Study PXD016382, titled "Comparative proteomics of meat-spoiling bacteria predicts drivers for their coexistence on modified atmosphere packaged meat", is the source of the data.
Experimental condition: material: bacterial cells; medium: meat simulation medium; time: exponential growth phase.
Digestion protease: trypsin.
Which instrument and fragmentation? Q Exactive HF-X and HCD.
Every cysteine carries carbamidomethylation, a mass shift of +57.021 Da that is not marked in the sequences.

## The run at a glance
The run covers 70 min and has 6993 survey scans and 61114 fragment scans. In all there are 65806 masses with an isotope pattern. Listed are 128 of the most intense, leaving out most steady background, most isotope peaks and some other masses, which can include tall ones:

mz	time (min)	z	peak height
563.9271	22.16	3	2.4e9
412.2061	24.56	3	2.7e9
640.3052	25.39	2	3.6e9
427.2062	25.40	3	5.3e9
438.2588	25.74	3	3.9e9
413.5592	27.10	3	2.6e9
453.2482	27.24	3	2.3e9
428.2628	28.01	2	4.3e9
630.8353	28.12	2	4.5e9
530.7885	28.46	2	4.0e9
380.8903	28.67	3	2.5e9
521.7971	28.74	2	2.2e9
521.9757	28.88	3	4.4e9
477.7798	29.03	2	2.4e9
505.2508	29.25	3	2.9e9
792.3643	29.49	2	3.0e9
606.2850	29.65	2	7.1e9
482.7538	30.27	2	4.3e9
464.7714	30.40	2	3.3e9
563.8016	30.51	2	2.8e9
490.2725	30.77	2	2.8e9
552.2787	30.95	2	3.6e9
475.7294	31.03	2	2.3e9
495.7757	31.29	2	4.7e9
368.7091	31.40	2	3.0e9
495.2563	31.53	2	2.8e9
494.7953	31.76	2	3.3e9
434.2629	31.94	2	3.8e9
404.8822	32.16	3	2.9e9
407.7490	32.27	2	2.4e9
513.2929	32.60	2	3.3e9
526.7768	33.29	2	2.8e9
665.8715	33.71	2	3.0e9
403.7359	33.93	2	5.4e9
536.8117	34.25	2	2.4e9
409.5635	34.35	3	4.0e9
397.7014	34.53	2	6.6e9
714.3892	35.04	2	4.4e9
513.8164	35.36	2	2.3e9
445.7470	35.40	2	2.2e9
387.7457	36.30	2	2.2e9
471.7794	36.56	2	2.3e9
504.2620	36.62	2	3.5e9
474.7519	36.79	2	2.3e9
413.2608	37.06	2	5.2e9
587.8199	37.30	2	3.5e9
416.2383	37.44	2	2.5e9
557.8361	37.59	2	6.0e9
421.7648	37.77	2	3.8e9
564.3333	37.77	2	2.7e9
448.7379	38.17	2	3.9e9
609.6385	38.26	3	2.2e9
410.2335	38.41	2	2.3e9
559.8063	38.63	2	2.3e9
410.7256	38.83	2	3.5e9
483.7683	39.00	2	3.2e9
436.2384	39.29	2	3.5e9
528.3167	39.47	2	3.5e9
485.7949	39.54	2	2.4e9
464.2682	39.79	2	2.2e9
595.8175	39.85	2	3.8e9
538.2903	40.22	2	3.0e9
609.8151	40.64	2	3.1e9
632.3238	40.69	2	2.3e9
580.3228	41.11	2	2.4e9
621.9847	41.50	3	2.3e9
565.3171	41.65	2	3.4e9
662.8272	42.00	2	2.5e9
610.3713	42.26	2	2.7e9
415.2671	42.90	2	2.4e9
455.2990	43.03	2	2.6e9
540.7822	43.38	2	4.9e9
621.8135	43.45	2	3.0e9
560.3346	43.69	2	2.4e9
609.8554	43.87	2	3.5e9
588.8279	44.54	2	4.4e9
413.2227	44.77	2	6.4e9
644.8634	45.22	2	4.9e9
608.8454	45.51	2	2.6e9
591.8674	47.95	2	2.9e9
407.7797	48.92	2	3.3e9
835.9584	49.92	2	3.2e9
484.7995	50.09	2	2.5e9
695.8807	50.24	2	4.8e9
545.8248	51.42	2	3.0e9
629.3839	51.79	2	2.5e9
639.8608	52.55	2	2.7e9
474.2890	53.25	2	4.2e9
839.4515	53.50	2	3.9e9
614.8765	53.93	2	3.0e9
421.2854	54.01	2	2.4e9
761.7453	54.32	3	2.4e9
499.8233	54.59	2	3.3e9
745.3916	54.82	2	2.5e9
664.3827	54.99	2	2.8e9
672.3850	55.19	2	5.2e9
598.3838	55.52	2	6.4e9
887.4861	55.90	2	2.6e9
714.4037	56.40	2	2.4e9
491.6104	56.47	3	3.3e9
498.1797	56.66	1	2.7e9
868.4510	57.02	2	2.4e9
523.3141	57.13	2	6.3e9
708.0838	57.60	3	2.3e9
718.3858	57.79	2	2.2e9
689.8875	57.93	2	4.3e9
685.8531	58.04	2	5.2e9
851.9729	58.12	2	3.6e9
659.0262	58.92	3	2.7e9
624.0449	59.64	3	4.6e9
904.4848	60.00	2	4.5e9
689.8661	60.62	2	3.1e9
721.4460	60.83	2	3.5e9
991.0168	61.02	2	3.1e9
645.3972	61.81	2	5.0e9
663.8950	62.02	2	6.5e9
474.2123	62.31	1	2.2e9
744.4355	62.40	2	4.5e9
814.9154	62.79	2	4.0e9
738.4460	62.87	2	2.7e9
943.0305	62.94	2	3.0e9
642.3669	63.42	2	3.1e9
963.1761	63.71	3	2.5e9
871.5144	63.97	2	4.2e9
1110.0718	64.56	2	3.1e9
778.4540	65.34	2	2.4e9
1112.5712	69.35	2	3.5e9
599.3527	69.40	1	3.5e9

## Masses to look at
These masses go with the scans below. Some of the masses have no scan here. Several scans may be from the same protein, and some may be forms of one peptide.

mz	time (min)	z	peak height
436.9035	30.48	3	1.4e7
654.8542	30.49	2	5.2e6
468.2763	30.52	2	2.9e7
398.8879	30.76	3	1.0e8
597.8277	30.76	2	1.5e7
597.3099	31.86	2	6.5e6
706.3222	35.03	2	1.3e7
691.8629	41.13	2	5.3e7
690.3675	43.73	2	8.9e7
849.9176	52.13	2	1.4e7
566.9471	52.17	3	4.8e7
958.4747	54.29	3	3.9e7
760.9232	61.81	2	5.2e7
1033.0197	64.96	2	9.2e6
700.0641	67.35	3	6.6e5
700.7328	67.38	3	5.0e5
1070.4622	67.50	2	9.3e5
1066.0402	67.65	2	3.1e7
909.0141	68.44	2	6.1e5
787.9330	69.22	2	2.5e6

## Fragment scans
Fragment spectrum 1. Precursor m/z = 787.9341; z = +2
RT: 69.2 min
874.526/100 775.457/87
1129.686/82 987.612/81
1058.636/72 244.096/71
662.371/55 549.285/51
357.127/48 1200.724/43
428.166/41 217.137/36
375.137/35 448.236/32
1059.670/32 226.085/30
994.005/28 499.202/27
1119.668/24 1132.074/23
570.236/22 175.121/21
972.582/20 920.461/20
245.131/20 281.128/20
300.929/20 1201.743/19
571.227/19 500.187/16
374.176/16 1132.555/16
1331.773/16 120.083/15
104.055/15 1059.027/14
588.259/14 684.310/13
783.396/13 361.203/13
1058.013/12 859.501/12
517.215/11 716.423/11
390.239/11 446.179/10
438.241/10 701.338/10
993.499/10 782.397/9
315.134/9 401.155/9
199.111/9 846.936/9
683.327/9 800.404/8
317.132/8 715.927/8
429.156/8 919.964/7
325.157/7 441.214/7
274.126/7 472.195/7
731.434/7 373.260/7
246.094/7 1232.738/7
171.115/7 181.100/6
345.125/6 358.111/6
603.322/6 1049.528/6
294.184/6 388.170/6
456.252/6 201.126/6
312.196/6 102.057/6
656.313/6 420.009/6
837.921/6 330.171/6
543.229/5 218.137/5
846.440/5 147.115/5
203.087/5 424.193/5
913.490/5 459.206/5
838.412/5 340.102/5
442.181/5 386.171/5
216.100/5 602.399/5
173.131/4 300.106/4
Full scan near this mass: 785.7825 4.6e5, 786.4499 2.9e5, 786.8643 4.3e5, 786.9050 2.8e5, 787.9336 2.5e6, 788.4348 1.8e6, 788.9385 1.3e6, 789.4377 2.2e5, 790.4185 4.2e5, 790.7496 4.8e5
Fragment annotation: 175.121 = y1 +R | 361.203 = y2 +W | 448.236 = y3 +S | 549.285 = y4 +T | 662.371 = y5 +L | 775.457 = y6 +L | 874.526 = y7 +V | 987.612 = y8 +L | 1129.686 = y10 +AA | 1200.724 = y11 +A | 1331.773 = y12 +M | 244.096 = b2 +EN | 375.137 = b3 +M | 446.179 = b4 +A | 517.215 = b5 +A | 701.338 = b7 +AL | 800.404 = b8 +V | 913.490 = b9 +L | 226.085 = b2-H2O | 357.127 = b3-H2O | 358.111 = b3-NH3 | 428.166 = b4-H2O | 499.202 = b5-H2O | 500.187 = b5-NH3 | 570.236 = b6-H2O | 571.227 = b6-NH3 | 683.327 = b7-H2O | 684.310 = b7-NH3 | 782.397 = b8-H2O | 102.057 = a1 | 216.100 = a2 | 203.087 = int. MA | 246.094 = int. NM | 274.126 = int. MAA | 317.132 = int. NMA | 388.170 = int. NMAA | 104.055 = imm. M
Likeliest peptide: ENMAAALVLLTSWR
Confidence: high, 99%
From: Class I SAM-dependent RNA methyltransferase (MX635_11440, A0A2R8A113)

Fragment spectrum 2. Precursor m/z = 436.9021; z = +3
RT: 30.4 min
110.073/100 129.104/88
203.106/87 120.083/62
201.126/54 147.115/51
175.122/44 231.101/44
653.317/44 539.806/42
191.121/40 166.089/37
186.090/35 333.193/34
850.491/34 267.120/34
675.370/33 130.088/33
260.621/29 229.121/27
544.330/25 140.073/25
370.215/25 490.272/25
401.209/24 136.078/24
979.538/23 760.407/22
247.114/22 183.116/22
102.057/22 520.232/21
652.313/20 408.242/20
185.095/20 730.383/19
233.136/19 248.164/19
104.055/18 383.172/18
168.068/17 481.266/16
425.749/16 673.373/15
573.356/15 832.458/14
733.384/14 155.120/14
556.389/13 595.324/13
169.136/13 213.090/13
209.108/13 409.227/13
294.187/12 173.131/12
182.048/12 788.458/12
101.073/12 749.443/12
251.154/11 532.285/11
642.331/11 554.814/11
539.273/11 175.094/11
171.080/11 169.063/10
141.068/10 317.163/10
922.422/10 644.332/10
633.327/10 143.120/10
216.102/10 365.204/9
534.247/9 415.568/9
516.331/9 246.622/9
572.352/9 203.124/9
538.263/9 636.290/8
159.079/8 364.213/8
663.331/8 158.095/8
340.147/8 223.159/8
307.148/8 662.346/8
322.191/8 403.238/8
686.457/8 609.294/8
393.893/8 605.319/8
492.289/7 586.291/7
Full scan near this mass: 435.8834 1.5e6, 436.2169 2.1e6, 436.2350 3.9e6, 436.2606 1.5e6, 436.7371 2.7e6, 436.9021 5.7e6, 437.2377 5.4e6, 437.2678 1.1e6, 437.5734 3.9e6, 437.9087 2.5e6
Fragment annotation: 147.115 = y1 +K | 248.164 = y2 +T | 492.289 = y4 +PF | 749.443 = y6 +TR | 850.491 = y7 +T | 425.749 = y7²⁺ | 979.538 = y8 +E | 490.272 = y8²⁺ | 539.806 = y9²⁺ +V | 231.101 = b2 +TE | 129.104 = y1-H2O | 130.088 = y1-NH3 | 481.266 = y8-H2O²⁺ | 595.324 = y10-H2O²⁺ | 213.090 = b2-H2O | 203.106 = a2 | 102.057 = imm. E | 120.083 = imm. F
Likeliest peptide: TEVETTRPFTK
Confidence: fairly high, 90%
From: Peptidoglycan hydrolase (MX635_05485, A0AAW8RA21)

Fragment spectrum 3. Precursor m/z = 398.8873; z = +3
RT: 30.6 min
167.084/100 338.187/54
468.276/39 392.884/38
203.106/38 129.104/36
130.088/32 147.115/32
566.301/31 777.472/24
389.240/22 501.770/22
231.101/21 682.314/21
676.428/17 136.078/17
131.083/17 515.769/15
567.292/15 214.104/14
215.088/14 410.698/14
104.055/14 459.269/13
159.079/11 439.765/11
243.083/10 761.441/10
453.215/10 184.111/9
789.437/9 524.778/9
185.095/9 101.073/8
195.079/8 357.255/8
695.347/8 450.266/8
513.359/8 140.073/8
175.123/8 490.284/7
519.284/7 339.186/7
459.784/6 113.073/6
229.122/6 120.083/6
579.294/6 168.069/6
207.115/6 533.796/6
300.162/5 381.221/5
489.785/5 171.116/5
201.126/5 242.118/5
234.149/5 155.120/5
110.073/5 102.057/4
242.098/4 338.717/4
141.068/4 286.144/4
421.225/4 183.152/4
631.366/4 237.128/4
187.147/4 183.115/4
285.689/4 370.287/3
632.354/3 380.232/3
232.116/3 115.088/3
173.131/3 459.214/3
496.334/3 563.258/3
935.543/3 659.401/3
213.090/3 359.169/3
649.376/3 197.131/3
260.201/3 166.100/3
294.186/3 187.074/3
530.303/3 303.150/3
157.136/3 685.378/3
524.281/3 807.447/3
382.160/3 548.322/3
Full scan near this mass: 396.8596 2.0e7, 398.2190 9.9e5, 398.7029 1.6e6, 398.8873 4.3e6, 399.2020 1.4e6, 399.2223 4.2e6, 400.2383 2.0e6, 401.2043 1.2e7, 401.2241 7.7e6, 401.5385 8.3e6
Fragment annotation: 147.115 = y1 +K | 260.201 = y2 +L | 357.255 = y3 +P | 513.359 = y4 +R | 676.428 = y5 +Y | 338.717 = y5²⁺ | 777.472 = y6 +T | 389.240 = y6²⁺ | 439.765 = y7²⁺ +T | 935.543 = y8 +G | 468.276 = y8²⁺ | 533.796 = y9²⁺ +M | 524.778 = b9²⁺ | 129.104 = y1-H2O | 130.088 = y1-NH3 | 496.334 = y4-NH3 | 659.401 = y5-NH3 | 380.232 = y6-H2O²⁺ | 459.269 = y8-H2O²⁺ | 242.098 = b2-H2O | 243.083 = b2-NH3 | 410.698 = b7-H2O²⁺ | 515.769 = b9-H2O²⁺ | 101.073 = a1 | 232.116 = a2 | 392.884 = precursor-H2O³⁺ | 421.225 = int. TYR | 104.055 = imm. M | 136.078 = imm. Y
Likeliest peptide: QMGTTYRPLK
Confidence: high, 99%
From: Class I SAM-dependent RNA methyltransferase (MX635_11440, A0A2R8A113)

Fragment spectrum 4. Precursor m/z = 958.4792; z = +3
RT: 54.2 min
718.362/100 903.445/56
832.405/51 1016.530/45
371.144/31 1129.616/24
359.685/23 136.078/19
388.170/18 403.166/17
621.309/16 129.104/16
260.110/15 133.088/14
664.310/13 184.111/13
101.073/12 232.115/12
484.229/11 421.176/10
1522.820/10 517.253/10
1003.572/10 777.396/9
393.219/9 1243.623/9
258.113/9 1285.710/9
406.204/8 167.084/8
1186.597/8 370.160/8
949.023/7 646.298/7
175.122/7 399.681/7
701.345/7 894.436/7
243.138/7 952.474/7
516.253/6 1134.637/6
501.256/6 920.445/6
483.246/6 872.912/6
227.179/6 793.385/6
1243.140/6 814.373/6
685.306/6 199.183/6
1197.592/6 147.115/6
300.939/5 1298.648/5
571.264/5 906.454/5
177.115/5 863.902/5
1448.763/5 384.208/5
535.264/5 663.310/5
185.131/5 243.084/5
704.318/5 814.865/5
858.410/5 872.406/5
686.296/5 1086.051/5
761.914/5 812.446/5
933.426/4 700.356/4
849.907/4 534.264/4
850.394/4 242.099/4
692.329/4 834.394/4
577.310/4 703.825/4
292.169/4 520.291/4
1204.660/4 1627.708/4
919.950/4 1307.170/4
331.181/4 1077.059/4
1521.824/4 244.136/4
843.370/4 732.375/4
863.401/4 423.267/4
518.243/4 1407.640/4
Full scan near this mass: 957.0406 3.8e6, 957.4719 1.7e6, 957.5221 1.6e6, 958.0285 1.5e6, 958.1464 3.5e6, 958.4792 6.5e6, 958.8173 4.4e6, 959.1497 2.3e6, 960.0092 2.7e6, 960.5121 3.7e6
Fragment annotation: 175.122 = y1 +R | 621.309 = y5 | 718.362 = y6 +P | 359.685 = y6²⁺ | 832.405 = y7 +N | 903.445 = y8 +A | 1016.530 = y9 +I | 1129.616 = y10 +I | 1285.710 = y12 +GV | 1448.763 = y13 +Y | 1186.597 = y21²⁺ | 1243.140 = y22²⁺ +L | 1307.170 = y23²⁺ +Q | 260.110 = b2 +QM | 388.170 = b3 +Q | 501.256 = b4 +L | 850.394 = b7 +SDF | 872.406 = b15²⁺ | 700.356 = y6-H2O | 1298.648 = y23-NH3²⁺ | 242.099 = b2-H2O | 243.084 = b2-NH3 | 370.160 = b3-H2O | 371.144 = b3-NH3 | 483.246 = b4-H2O | 484.229 = b4-NH3 | 571.264 = b5-NH3 | 685.306 = b6-H2O | 686.296 = b6-NH3 | 933.426 = b8-H2O | 1407.640 = b12-NH3 | 703.825 = b12-H2O²⁺ | 704.318 = b12-NH3²⁺ | 1627.708 = b14-NH3 | 863.401 = b15-H2O²⁺ | 863.902 = b15-NH3²⁺ | 919.950 = b16-H2O²⁺ | 920.445 = b16-NH3²⁺ | 101.073 = a1 | 232.115 = a2 | 952.474 = precursor-NH3³⁺ | 185.131 = int. IA | 199.183 = int. II-CO | 227.179 = int. II | 136.078 = imm. Y | 872.912 = b15²⁺ iso1
Likeliest peptide: QMQLSDFTTDKEYGVIIANPPYGER picked at isotope +1
Confidence: high, 99%
From: Class I SAM-dependent RNA methyltransferase (MX635_11440, A0A2R8A113)

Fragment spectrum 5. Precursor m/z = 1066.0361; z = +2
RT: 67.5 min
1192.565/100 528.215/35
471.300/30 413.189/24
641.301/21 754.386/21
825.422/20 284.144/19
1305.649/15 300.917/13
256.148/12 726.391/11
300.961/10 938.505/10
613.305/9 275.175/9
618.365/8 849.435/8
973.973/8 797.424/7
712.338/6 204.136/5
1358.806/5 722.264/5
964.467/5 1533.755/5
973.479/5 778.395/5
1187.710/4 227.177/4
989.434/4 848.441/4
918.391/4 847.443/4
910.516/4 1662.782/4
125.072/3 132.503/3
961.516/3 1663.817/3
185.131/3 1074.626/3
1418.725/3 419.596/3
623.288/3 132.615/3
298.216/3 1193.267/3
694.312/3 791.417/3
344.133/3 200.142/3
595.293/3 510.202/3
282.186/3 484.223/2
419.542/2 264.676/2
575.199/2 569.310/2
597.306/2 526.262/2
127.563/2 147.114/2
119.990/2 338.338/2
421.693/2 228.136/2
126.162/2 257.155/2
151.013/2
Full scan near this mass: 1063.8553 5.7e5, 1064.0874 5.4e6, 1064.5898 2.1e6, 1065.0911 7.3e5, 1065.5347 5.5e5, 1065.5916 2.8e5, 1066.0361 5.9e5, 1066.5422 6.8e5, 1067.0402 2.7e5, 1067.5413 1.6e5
Fragment annotation: 147.114 = y1 +K | 204.136 = y2 +G | 275.175 = y3 +A | 471.300 = y5 +PV | 618.365 = y6 +F | 778.395 = y7 +C | 849.435 = y8 +A | 964.467 = y9 +D | 1192.565 = y11 +PM | 1305.649 = y12 +L | 1418.725 = y13 +L | 1533.755 = y14 +D | 1662.782 = y15 +E | 973.479 = y17²⁺ +PW | 185.131 = b2 +AL | 282.186 = b3 +P | 597.306 = b5 +WE | 712.338 = b6 +D | 825.422 = b7 +L | 938.505 = b8 +L | 694.312 = b6-H2O | 569.310 = a5 | 797.424 = a7 | 910.516 = a8 | 227.177 = int. LL | 228.136 = int. VAG | 256.148 = int. PW-CO | 284.144 = int. PW | 344.133 = int. PMD | 413.189 = int. PWE | 528.215 = int. PWED | 575.199 = int. PMDAC | 641.301 = int. PWEDL | 754.386 = int. PWEDLL | 973.973 = y17²⁺ iso1
Likeliest peptide: ALPWEDLLPMDACFPVAGK picked at isotope +1
Confidence: high, 99%
From: Class I SAM-dependent RNA methyltransferase (MX635_11440, A0A2R8A113)

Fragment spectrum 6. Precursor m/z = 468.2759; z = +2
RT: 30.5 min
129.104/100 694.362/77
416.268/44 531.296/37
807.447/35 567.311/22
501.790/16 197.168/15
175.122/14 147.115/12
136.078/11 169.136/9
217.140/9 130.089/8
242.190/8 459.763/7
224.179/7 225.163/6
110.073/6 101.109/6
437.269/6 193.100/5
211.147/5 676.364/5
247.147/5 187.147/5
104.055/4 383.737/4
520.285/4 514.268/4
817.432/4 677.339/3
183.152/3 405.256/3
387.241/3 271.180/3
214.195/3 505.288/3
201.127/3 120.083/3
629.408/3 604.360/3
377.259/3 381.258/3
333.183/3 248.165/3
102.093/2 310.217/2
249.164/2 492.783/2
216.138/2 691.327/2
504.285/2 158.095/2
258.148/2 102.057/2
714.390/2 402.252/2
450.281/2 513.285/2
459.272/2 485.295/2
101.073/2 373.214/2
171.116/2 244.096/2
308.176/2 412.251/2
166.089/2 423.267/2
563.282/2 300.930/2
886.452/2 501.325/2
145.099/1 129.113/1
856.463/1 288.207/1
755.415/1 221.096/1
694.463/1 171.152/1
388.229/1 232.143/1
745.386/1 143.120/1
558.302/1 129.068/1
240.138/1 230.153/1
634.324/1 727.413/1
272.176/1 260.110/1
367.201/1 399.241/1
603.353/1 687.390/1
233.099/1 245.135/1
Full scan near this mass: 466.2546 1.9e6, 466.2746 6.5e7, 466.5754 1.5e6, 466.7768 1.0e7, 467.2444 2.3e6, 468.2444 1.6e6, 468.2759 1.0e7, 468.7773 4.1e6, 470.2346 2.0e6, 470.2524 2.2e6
Fragment annotation: 175.122 = y1 +R | 288.207 = y2 +L | 416.268 = y4 +GA | 531.296 = y5 +N[Deamidated] | 694.362 = y6 +Y | 807.447 = y7 +L | 242.190 = b2 +KL | 405.256 = b3 +Y | 520.285 = b4 +N[Deamidated] | 158.095 = y1-NH3 | 271.180 = y2-NH3 | 399.241 = y4-NH3 | 514.268 = y5-NH3 | 677.339 = y6-NH3 | 224.179 = b2-H2O | 225.163 = b2-NH3 | 387.241 = b3-H2O | 388.229 = b3-NH3 | 101.109 = a1 | 214.195 = a2 | 377.259 = a3 | 459.272 = precursor-H2O²⁺ | 459.763 = precursor-NH3²⁺ | 101.073 = int. GA-CO | 129.068 = int. GA | 244.096 = int. N[Deamidated]GA | 136.078 = imm. Y
Likeliest peptide: KLYN[Deamidated]GALR
Confidence: high, 99%
From: Class I SAM-dependent RNA methyltransferase (MX635_11440, A0A2R8A113)

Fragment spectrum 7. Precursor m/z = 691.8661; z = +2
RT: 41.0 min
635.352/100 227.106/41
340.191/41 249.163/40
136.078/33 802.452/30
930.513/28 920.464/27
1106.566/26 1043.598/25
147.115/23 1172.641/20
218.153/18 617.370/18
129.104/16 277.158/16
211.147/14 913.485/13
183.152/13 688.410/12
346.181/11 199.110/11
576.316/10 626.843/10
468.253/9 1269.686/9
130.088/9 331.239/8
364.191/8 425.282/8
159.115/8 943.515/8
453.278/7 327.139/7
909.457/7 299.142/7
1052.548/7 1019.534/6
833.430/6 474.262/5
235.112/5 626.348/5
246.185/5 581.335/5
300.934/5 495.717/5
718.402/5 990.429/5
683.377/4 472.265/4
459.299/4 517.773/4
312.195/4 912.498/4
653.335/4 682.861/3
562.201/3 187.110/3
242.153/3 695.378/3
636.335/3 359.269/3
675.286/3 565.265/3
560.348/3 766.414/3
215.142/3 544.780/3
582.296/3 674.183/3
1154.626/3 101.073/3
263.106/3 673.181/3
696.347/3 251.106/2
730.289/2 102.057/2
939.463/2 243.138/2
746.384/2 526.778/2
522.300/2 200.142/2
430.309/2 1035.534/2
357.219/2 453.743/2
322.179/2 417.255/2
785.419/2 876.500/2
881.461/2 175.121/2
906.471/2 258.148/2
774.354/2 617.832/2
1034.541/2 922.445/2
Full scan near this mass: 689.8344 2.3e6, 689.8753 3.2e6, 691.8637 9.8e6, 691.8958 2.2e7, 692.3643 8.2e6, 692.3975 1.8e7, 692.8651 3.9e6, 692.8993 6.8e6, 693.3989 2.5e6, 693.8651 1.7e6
Fragment annotation: 147.115 = y1 +K | 246.185 = y2 +V | 359.269 = y3 +I | 430.309 = y4 +A | 718.402 = y6 +CQ | 833.430 = y7 +D | 920.464 = y8 +S | 1019.534 = y9 +V | 1106.566 = y10 +S | 277.158 = b2 +LY | 364.191 = b3 +S | 129.104 = y1-H2O | 130.088 = y1-NH3 | 544.780 = y10-H2O²⁺ | 346.181 = b3-H2O | 249.163 = a2 | 682.861 = precursor-H2O²⁺ | 101.073 = imm. Q | 136.078 = imm. Y
Likeliest peptide: LYSVSDCQAIVK
Confidence: high, 99%
From: Class I SAM-dependent RNA methyltransferase (MX635_11440, A0A2R8A113)
Probable co-eluting peptide: IPEIQNAGTQLAK/2 at m/z 691.90, with 211.147 = b2 | 218.153 = y2 | 331.239 = y3 | 340.191 = b3 | 453.278 = b4 | 459.299 = y4 | 560.348 = y5 | 581.335 = b5 | 617.370 = y6 | 688.410 = y7 | 695.378 = b6 | 766.414 = b7 | 802.452 = y8 | 930.513 = y9 | 1043.598 = y10 | 1052.548 = b10 | 1172.641 = y11

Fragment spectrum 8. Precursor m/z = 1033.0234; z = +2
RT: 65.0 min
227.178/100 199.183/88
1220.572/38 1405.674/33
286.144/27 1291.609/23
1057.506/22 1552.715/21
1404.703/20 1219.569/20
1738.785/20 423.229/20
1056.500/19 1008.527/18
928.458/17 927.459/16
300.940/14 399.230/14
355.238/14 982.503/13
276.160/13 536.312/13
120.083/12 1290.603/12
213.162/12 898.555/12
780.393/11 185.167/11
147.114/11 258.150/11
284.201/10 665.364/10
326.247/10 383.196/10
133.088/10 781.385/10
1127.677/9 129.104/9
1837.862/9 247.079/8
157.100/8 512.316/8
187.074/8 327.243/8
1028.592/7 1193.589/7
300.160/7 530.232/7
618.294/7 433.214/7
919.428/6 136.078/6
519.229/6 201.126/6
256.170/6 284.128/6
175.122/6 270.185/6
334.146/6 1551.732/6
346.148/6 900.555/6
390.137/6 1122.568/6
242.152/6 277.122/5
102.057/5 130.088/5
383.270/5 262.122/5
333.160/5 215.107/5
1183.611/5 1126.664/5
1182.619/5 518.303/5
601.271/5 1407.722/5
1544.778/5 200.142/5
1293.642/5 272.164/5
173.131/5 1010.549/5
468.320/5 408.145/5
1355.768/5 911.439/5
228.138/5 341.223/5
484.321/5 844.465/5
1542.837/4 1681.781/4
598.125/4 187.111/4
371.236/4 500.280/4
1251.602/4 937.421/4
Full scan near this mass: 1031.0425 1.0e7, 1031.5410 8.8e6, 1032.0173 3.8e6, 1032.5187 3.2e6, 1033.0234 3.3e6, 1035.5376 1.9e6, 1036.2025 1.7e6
Fragment annotation: 147.114 = y1 +K | 276.160 = y2 +E | 423.229 = y3 +F | 536.312 = y4 +L | 665.364 = y5 +E | 780.393 = y6 +D | 927.459 = y7 +F | 1056.500 = y8 +E | 1219.569 = y9 +Y | 1290.603 = y10 +A | 1551.732 = y12 +FN | 227.178 = b2 +II | 326.247 = b3 +V | 383.270 = b4 +G | 512.316 = b5 +E | 844.465 = b8 +FNA | 129.104 = y1-H2O | 130.088 = y1-NH3 | 258.150 = y2-H2O | 518.303 = y4-H2O | 199.183 = a2 | 484.321 = a5 | 270.185 = int. IVG | 286.144 = int. VGE | 333.160 = int. FNA | 334.146 = int. GEF | 399.230 = int. IVGE | 433.214 = int. VGEF | 102.057 = imm. E | 120.083 = imm. F | 136.078 = imm. Y | 928.458 = y7 iso1 | 1057.506 = y8 iso1 | 1220.572 = y9 iso1 | 1291.609 = y10 iso1
Likeliest peptide: IIVGEFNAYEFDELFEK picked at isotope +2
Confidence: medium, 80%
Not ruled out: IIVGEFN[Deamidated]AYEFDELFEK picked at isotope +1, very low, 15%
A deamidated peptide is hard to tell from a heavier isotope of the unmodified one.
From: Class I SAM-dependent RNA methyltransferase (MX635_11440, A0A2R8A113)

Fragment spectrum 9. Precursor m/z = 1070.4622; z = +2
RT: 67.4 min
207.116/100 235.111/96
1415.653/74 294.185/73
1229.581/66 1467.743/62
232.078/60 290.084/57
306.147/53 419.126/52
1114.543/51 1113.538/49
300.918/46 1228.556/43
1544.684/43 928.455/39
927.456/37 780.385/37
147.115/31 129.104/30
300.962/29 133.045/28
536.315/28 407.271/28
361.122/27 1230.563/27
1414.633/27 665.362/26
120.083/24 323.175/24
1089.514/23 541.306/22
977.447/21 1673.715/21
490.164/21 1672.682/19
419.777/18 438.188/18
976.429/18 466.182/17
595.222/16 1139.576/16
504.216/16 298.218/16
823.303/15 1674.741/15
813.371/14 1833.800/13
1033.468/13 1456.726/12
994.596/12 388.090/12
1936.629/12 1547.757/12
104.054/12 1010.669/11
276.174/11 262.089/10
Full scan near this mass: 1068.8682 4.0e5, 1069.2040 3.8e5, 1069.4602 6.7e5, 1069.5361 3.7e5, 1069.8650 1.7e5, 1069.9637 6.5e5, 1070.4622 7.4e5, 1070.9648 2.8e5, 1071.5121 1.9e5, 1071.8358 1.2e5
Fragment annotation: 147.115 = y1 +K | 294.185 = y2 +F | 407.271 = y3 +I | 536.315 = y4 +E | 665.362 = y5 +E | 780.385 = y6 +D | 927.456 = y7 +F | 1113.538 = y8 +W | 1228.556 = y9 +D | 1414.633 = y10 +W | 235.111 = b2 +SF | 306.147 = b3 +A | 466.182 = b4 +C | 595.222 = b5 +E | 129.104 = y1-H2O | 276.174 = y2-H2O | 207.116 = a2 | 438.188 = a4 | 361.122 = int. ACE | 419.126 = int. CEE | 490.164 = int. ACEE | 120.083 = imm. F | 133.045 = imm. C(cam) | 928.455 = y7 iso1 | 1114.543 = y8 iso1
Likeliest peptide: SFACEEWDWFDEEIFK picked at isotope +2
Confidence: high, 99%
From: Class I SAM-dependent RNA methyltransferase (MX635_11440, A0A2R8A113)

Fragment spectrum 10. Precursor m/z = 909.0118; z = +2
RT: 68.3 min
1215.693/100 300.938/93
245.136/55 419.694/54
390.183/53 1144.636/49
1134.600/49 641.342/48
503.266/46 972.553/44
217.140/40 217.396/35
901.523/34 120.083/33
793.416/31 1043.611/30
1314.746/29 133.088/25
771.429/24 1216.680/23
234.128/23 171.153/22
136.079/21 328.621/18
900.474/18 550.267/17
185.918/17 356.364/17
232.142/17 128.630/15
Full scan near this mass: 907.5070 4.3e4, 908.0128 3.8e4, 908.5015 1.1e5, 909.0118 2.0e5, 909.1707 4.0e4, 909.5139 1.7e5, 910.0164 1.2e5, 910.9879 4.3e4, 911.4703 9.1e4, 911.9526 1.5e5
Fragment annotation: 232.142 = y2 +GR | 901.523 = y9 | 972.553 = y10 +A | 1043.611 = y11 +A | 1144.636 = y12 +T | 1215.693 = y13 +A | 1314.746 = y14 +V | 390.183 = b3 +NFQ | 503.266 = b4 +L | 234.128 = a2 | 120.083 = imm. F
Likeliest peptide: NFQLVATAASGIEALVGR
Confidence: fairly high, 90%
From: Class I SAM-dependent RNA methyltransferase (MX635_11440, A0A2R8A113)

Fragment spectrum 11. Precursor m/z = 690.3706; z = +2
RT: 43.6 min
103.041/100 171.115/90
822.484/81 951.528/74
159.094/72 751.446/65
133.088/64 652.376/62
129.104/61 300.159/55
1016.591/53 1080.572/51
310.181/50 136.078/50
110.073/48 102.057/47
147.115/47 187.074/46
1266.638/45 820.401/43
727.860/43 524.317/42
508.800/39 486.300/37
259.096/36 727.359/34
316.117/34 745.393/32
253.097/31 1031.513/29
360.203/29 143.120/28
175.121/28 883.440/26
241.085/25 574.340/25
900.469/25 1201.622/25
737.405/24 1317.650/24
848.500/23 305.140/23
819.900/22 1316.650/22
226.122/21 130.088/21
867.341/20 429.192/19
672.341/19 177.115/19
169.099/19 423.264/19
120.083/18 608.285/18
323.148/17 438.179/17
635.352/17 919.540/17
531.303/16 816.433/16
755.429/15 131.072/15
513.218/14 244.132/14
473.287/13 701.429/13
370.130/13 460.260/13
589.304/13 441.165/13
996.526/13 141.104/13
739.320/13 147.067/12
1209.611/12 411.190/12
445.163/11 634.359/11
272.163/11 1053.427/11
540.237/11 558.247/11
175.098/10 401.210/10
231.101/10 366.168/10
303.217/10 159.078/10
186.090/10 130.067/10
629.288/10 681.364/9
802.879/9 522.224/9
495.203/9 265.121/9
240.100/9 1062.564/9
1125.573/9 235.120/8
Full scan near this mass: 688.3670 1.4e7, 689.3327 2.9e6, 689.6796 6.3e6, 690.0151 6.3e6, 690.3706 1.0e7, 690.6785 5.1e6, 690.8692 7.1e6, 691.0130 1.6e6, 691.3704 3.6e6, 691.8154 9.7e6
Fragment annotation: 147.115 = y1 +K | 310.181 = y2 +Y | 423.264 = y3 +L | 524.317 = y4 +T | 652.376 = y5 +Q | 751.446 = y6 +V | 822.484 = y7 +A | 951.528 = y8 +E | 1080.572 = y9 +E | 1209.611 = y10 +E | 1266.638 = y11 +G | 171.115 = b2 +LG | 300.159 = b3 +E | 558.247 = b5 +EE | 629.288 = b6 +A | 129.104 = y1-H2O | 130.088 = y1-NH3 | 634.359 = y5-H2O | 635.352 = y5-NH3 | 1062.564 = y9-H2O | 411.190 = b4-H2O | 540.237 = b5-H2O | 143.120 = a2 | 272.163 = a3 | 681.364 = precursor-H2O²⁺ | 316.117 = int. GEE | 445.163 = int. GEEE | 102.057 = imm. E | 136.078 = imm. Y
Likeliest peptide: LGEEEAVQTLYK
Confidence: fairly high, 90%
From: Class I SAM-dependent RNA methyltransferase (MX635_11440, A0A2R8A113)
Probable co-eluting peptide: DKYDAGCGWPAFSKPIEK/3 at m/z 690.34, with 244.132 = b2 | 486.300 = y4 | 522.224 = b4 | 701.429 = y6 | 848.500 = y7 | 867.341 = b8 | 919.540 = y8 | 1016.591 = y9 | 1053.427 = b9

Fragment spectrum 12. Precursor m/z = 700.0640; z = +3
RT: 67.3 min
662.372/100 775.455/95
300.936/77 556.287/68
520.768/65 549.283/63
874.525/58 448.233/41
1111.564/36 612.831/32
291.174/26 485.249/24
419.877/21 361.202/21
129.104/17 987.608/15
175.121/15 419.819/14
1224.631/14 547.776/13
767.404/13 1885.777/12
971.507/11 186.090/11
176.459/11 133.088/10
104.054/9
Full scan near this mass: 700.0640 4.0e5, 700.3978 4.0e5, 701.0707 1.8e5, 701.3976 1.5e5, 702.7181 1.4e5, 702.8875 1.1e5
Compared with scan 1, the neutral mass is about 523.32 Da heavier. Recurring here: that scan's y1, y2, y3, y4, y5, y6, y7 and y8. Shifted by that mass: scan 1's b2 to 767.404 (b8 here).
Fragment annotation: 175.121 = y1 +R | 361.202 = y2 +W | 448.233 = y3 +S | 549.283 = y4 +T | 662.372 = y5 +L | 775.455 = y6 +L | 874.525 = y7 +V | 987.608 = y8 +L | 186.090 = b3 +GGA | 767.404 = b8 | 485.249 = b10²⁺ +MA | 520.768 = b11²⁺ +A | 1111.564 = b12 +A | 556.287 = b12²⁺ | 612.831 = b13²⁺ +L | 547.776 = b12-NH3²⁺ | 104.054 = imm. M
Likeliest peptide: GGAPLKENMAAALVLLTSWR
Confidence: high, 99%
From: Class I SAM-dependent RNA methyltransferase (MX635_11440, A0A2R8A113)

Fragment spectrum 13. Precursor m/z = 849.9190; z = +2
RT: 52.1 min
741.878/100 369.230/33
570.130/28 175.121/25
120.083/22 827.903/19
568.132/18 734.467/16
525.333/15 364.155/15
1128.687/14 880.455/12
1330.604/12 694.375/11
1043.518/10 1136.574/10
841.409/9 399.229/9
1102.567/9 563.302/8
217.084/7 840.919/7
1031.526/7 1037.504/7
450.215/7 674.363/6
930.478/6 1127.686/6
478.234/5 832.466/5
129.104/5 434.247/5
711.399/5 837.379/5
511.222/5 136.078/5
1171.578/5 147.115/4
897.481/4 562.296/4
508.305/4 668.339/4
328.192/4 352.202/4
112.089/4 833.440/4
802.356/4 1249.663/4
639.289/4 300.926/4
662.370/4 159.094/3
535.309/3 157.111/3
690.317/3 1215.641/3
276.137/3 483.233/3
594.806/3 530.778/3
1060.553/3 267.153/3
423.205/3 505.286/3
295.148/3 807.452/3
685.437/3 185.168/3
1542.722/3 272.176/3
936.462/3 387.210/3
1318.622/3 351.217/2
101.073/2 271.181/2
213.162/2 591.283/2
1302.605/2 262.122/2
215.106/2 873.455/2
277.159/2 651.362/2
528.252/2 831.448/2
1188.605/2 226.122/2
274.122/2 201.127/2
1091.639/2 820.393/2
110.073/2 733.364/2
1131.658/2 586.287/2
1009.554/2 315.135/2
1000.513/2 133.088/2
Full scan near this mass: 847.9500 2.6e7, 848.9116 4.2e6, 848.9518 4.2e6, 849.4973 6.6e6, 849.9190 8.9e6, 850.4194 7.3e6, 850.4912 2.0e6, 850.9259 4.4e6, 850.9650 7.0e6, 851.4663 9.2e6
Fragment annotation: 175.121 = y1 +R | 272.176 = y2 +P | 369.230 = y3 +P | 525.333 = y4 +R | 711.399 = y6 +GE | 897.481 = y7 +W | 1060.553 = y8 +Y | 530.778 = y8²⁺ | 1188.605 = y9 +Q | 594.806 = y9²⁺ | 668.339 = y10²⁺ +F | 741.878 = y11²⁺ +F | 217.084 = b2 +TD | 364.155 = b3 +F | 511.222 = b4 +F | 639.289 = b5 +Q | 802.356 = b6 +Y | 1330.604 = b10 | 157.111 = y1-H2O | 351.217 = y3-H2O | 352.202 = y3-NH3 | 508.305 = y4-NH3 | 694.375 = y6-NH3 | 880.455 = y7-NH3 | 1043.518 = y8-NH3 | 1171.578 = y9-NH3 | 586.287 = y9-NH3²⁺ | 733.364 = y11-NH3²⁺ | 483.233 = a4 | 1302.605 = a10 | 840.919 = precursor-H2O²⁺ | 841.409 = precursor-NH3²⁺ | 267.153 = int. FF-CO | 276.137 = int. FQ | 295.148 = int. FF | 101.073 = imm. Q | 112.089 = imm. R-NH3 | 120.083 = imm. F | 136.078 = imm. Y | 159.094 = imm. W
Likeliest peptide: TDFFQYWGERPPR
Confidence: high, 99%
From: Class I SAM-dependent RNA methyltransferase (MX635_11440, A0A2R8A113)

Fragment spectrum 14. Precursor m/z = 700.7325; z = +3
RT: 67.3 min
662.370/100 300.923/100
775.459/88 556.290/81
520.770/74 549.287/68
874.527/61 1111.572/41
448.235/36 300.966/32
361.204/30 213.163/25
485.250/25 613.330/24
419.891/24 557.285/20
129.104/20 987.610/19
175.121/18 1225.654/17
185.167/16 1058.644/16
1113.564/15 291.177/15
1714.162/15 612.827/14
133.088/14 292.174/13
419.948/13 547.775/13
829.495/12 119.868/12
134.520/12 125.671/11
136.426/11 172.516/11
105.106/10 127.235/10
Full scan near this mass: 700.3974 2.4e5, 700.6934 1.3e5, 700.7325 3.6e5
Fragment annotation: 175.121 = y1 +R | 361.204 = y2 +W | 448.235 = y3 +S | 549.287 = y4 +T | 662.370 = y5 +L | 775.459 = y6 +L | 874.527 = y7 +V | 987.610 = y8 +L | 1058.644 = y9 +A | 485.250 = b10²⁺ | 520.770 = b11²⁺ +A | 1111.572 = b12 +A | 556.290 = b12²⁺ | 612.827 = b13²⁺ +L | 547.775 = b12-NH3²⁺ | 185.167 = int. LV-CO | 213.163 = int. LV | 613.330 = b13²⁺ iso1
Likeliest peptide: GGAPLKENMAAALVLLTSWR picked at isotope +2
Confidence: high, 99%
From: Class I SAM-dependent RNA methyltransferase (MX635_11440, A0A2R8A113)

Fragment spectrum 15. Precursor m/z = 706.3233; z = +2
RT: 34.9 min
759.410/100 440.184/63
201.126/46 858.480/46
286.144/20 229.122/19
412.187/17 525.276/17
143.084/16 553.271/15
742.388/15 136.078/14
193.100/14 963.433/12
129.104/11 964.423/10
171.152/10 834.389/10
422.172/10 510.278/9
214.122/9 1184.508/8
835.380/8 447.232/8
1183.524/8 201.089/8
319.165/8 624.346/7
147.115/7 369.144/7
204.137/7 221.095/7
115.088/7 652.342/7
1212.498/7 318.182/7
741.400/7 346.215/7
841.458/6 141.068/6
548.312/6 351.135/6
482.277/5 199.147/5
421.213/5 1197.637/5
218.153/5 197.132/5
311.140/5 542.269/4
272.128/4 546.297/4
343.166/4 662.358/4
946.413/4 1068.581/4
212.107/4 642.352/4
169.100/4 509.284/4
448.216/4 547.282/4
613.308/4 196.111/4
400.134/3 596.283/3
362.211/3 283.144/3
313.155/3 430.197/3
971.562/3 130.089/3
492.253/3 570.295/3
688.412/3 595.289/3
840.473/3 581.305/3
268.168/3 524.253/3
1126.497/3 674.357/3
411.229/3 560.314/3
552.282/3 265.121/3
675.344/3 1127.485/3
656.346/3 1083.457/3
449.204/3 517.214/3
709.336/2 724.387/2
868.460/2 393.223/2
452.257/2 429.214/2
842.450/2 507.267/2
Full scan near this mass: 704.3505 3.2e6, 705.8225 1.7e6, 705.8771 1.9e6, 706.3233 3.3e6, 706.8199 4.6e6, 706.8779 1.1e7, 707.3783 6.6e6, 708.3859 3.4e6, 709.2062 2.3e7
Fragment annotation: 147.115 = y1 +K | 204.137 = y2 +G | 318.182 = y3 +N | 546.297 = y5 +VE | 674.357 = y6 +Q | 834.389 = y7 +C | 963.433 = y8 +E | 1126.497 = y9 +Y | 1183.524 = y10 +G | 229.122 = b2 +DL | 286.144 = b3 +G | 129.104 = y1-H2O | 130.089 = y1-NH3 | 429.214 = y4-H2O | 430.197 = y4-NH3 | 656.346 = y6-H2O | 946.413 = y8-NH3 | 201.126 = a2 | 343.166 = int. VEN | 517.214 = int. ECQV | 136.078 = imm. Y
Likeliest peptide: DLGYECQVENGK
Confidence: high, 99%
From: Class I SAM-dependent RNA methyltransferase (MX635_11440, A0A2R8A113)

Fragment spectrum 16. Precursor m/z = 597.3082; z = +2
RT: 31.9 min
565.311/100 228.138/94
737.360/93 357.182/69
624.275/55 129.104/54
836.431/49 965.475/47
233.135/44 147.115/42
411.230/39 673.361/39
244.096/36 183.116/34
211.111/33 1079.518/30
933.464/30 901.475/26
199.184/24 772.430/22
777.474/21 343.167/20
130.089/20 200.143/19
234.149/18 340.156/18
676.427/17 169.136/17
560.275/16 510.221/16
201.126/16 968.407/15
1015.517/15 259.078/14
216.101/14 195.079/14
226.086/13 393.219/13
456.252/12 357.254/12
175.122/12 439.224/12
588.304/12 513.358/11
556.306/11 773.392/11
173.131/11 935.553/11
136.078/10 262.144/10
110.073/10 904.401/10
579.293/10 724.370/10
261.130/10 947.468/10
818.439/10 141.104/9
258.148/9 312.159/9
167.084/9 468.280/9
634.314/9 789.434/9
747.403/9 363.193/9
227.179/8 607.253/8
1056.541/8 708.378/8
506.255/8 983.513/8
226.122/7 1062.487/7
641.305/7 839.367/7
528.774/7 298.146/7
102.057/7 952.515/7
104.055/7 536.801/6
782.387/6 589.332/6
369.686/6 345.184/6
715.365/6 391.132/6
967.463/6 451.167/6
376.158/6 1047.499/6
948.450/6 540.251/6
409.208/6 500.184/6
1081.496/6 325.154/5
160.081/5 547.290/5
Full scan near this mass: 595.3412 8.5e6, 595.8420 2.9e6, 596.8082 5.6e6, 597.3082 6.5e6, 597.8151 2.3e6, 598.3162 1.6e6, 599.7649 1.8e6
Fragment annotation: 147.115 = y1 +K | 234.149 = y2 +S | 363.193 = y3 +E | 624.275 = y5 +NM[Oxidation] | 737.360 = y6 +L | 836.431 = y7 +V | 965.475 = y8 +E | 1079.518 = y9 +N | 228.138 = b2 +IN | 357.182 = b3 +E | 456.252 = b4 +V | 129.104 = y1-H2O | 130.089 = y1-NH3 | 345.184 = y3-H2O | 560.275 = y5-CH4SO | 607.253 = y5-NH3 | 673.361 = y6-CH4SO | 772.430 = y7-CH4SO | 901.475 = y8-CH4SO | 947.468 = y8-H2O | 948.450 = y8-NH3 | 1015.517 = y9-CH4SO | 1062.487 = y9-NH3 | 211.111 = b2-NH3 | 340.156 = b3-NH3 | 439.224 = b4-NH3 | 200.143 = a2 | 325.154 = int. NEV-H2O | 343.167 = int. NEV | 391.132 = int. NM[Oxidation]E | 102.057 = imm. E | 104.055 = imm. M
Likeliest peptide: INEVLNM[Oxidation]ESK picked at isotope +1
Confidence: fairly high, 90%
From: ABC transporter ATP-binding protein/permease (MX635_03195, A0AAW8R6V1)

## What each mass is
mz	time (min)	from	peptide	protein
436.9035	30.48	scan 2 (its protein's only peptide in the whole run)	TEVETTRPFTK	Peptidoglycan hydrolase (A0AAW8RA21) (rests on one peptide)
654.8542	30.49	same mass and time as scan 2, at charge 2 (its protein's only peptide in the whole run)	TEVETTRPFTK	Peptidoglycan hydrolase (A0AAW8RA21) (rests on one peptide)
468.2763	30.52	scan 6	KLYN[Deamidated]GALR	Class I SAM-dependent RNA methyltransferase (A0A2R8A113)
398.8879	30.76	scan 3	QMGTTYRPLK	Class I SAM-dependent RNA methyltransferase (A0A2R8A113)
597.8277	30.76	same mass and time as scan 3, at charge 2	QMGTTYRPLK	Class I SAM-dependent RNA methyltransferase (A0A2R8A113)
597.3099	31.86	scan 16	INEVLNM[Oxidation]ESK picked at isotope +1	ABC transporter ATP-binding protein/permease (A0AAW8R6V1)
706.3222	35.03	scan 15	DLGYECQVENGK	Class I SAM-dependent RNA methyltransferase (A0A2R8A113)
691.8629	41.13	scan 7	LYSVSDCQAIVK	Class I SAM-dependent RNA methyltransferase (A0A2R8A113)
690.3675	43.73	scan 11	LGEEEAVQTLYK	Class I SAM-dependent RNA methyltransferase (A0A2R8A113)
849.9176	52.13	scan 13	TDFFQYWGERPPR	Class I SAM-dependent RNA methyltransferase (A0A2R8A113)
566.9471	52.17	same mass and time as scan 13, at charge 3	TDFFQYWGERPPR	Class I SAM-dependent RNA methyltransferase (A0A2R8A113)
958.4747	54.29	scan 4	QMQLSDFTTDKEYGVIIANPPYGER picked at isotope +1	Class I SAM-dependent RNA methyltransferase (A0A2R8A113)
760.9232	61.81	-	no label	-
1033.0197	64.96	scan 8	IIVGEFNAYEFDELFEK picked at isotope +2 (uncertain)	Class I SAM-dependent RNA methyltransferase (A0A2R8A113)
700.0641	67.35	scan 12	GGAPLKENMAAALVLLTSWR	Class I SAM-dependent RNA methyltransferase (A0A2R8A113)
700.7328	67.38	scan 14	GGAPLKENMAAALVLLTSWR picked at isotope +2	Class I SAM-dependent RNA methyltransferase (A0A2R8A113)
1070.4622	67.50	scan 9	SFACEEWDWFDEEIFK picked at isotope +2	Class I SAM-dependent RNA methyltransferase (A0A2R8A113)
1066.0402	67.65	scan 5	ALPWEDLLPMDACFPVAGK picked at isotope +1	Class I SAM-dependent RNA methyltransferase (A0A2R8A113)
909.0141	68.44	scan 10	NFQLVATAASGIEALVGR	Class I SAM-dependent RNA methyltransferase (A0A2R8A113)
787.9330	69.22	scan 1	ENMAAALVLLTSWR	Class I SAM-dependent RNA methyltransferase (A0A2R8A113)

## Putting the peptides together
- Scans 1, 3, 4, 5, 6, 7, 8, 9, 10, 11, 12, 13, 14 and 15: 13 peptides of Class I SAM-dependent RNA methyltransferase (MX635_11440, A0A2R8A113). These scans cover residues 3-20, 24-35, 60-76, 79-97, 103-114, 170-189, 222-237, 285-331 and 357-377 of its 381 residues.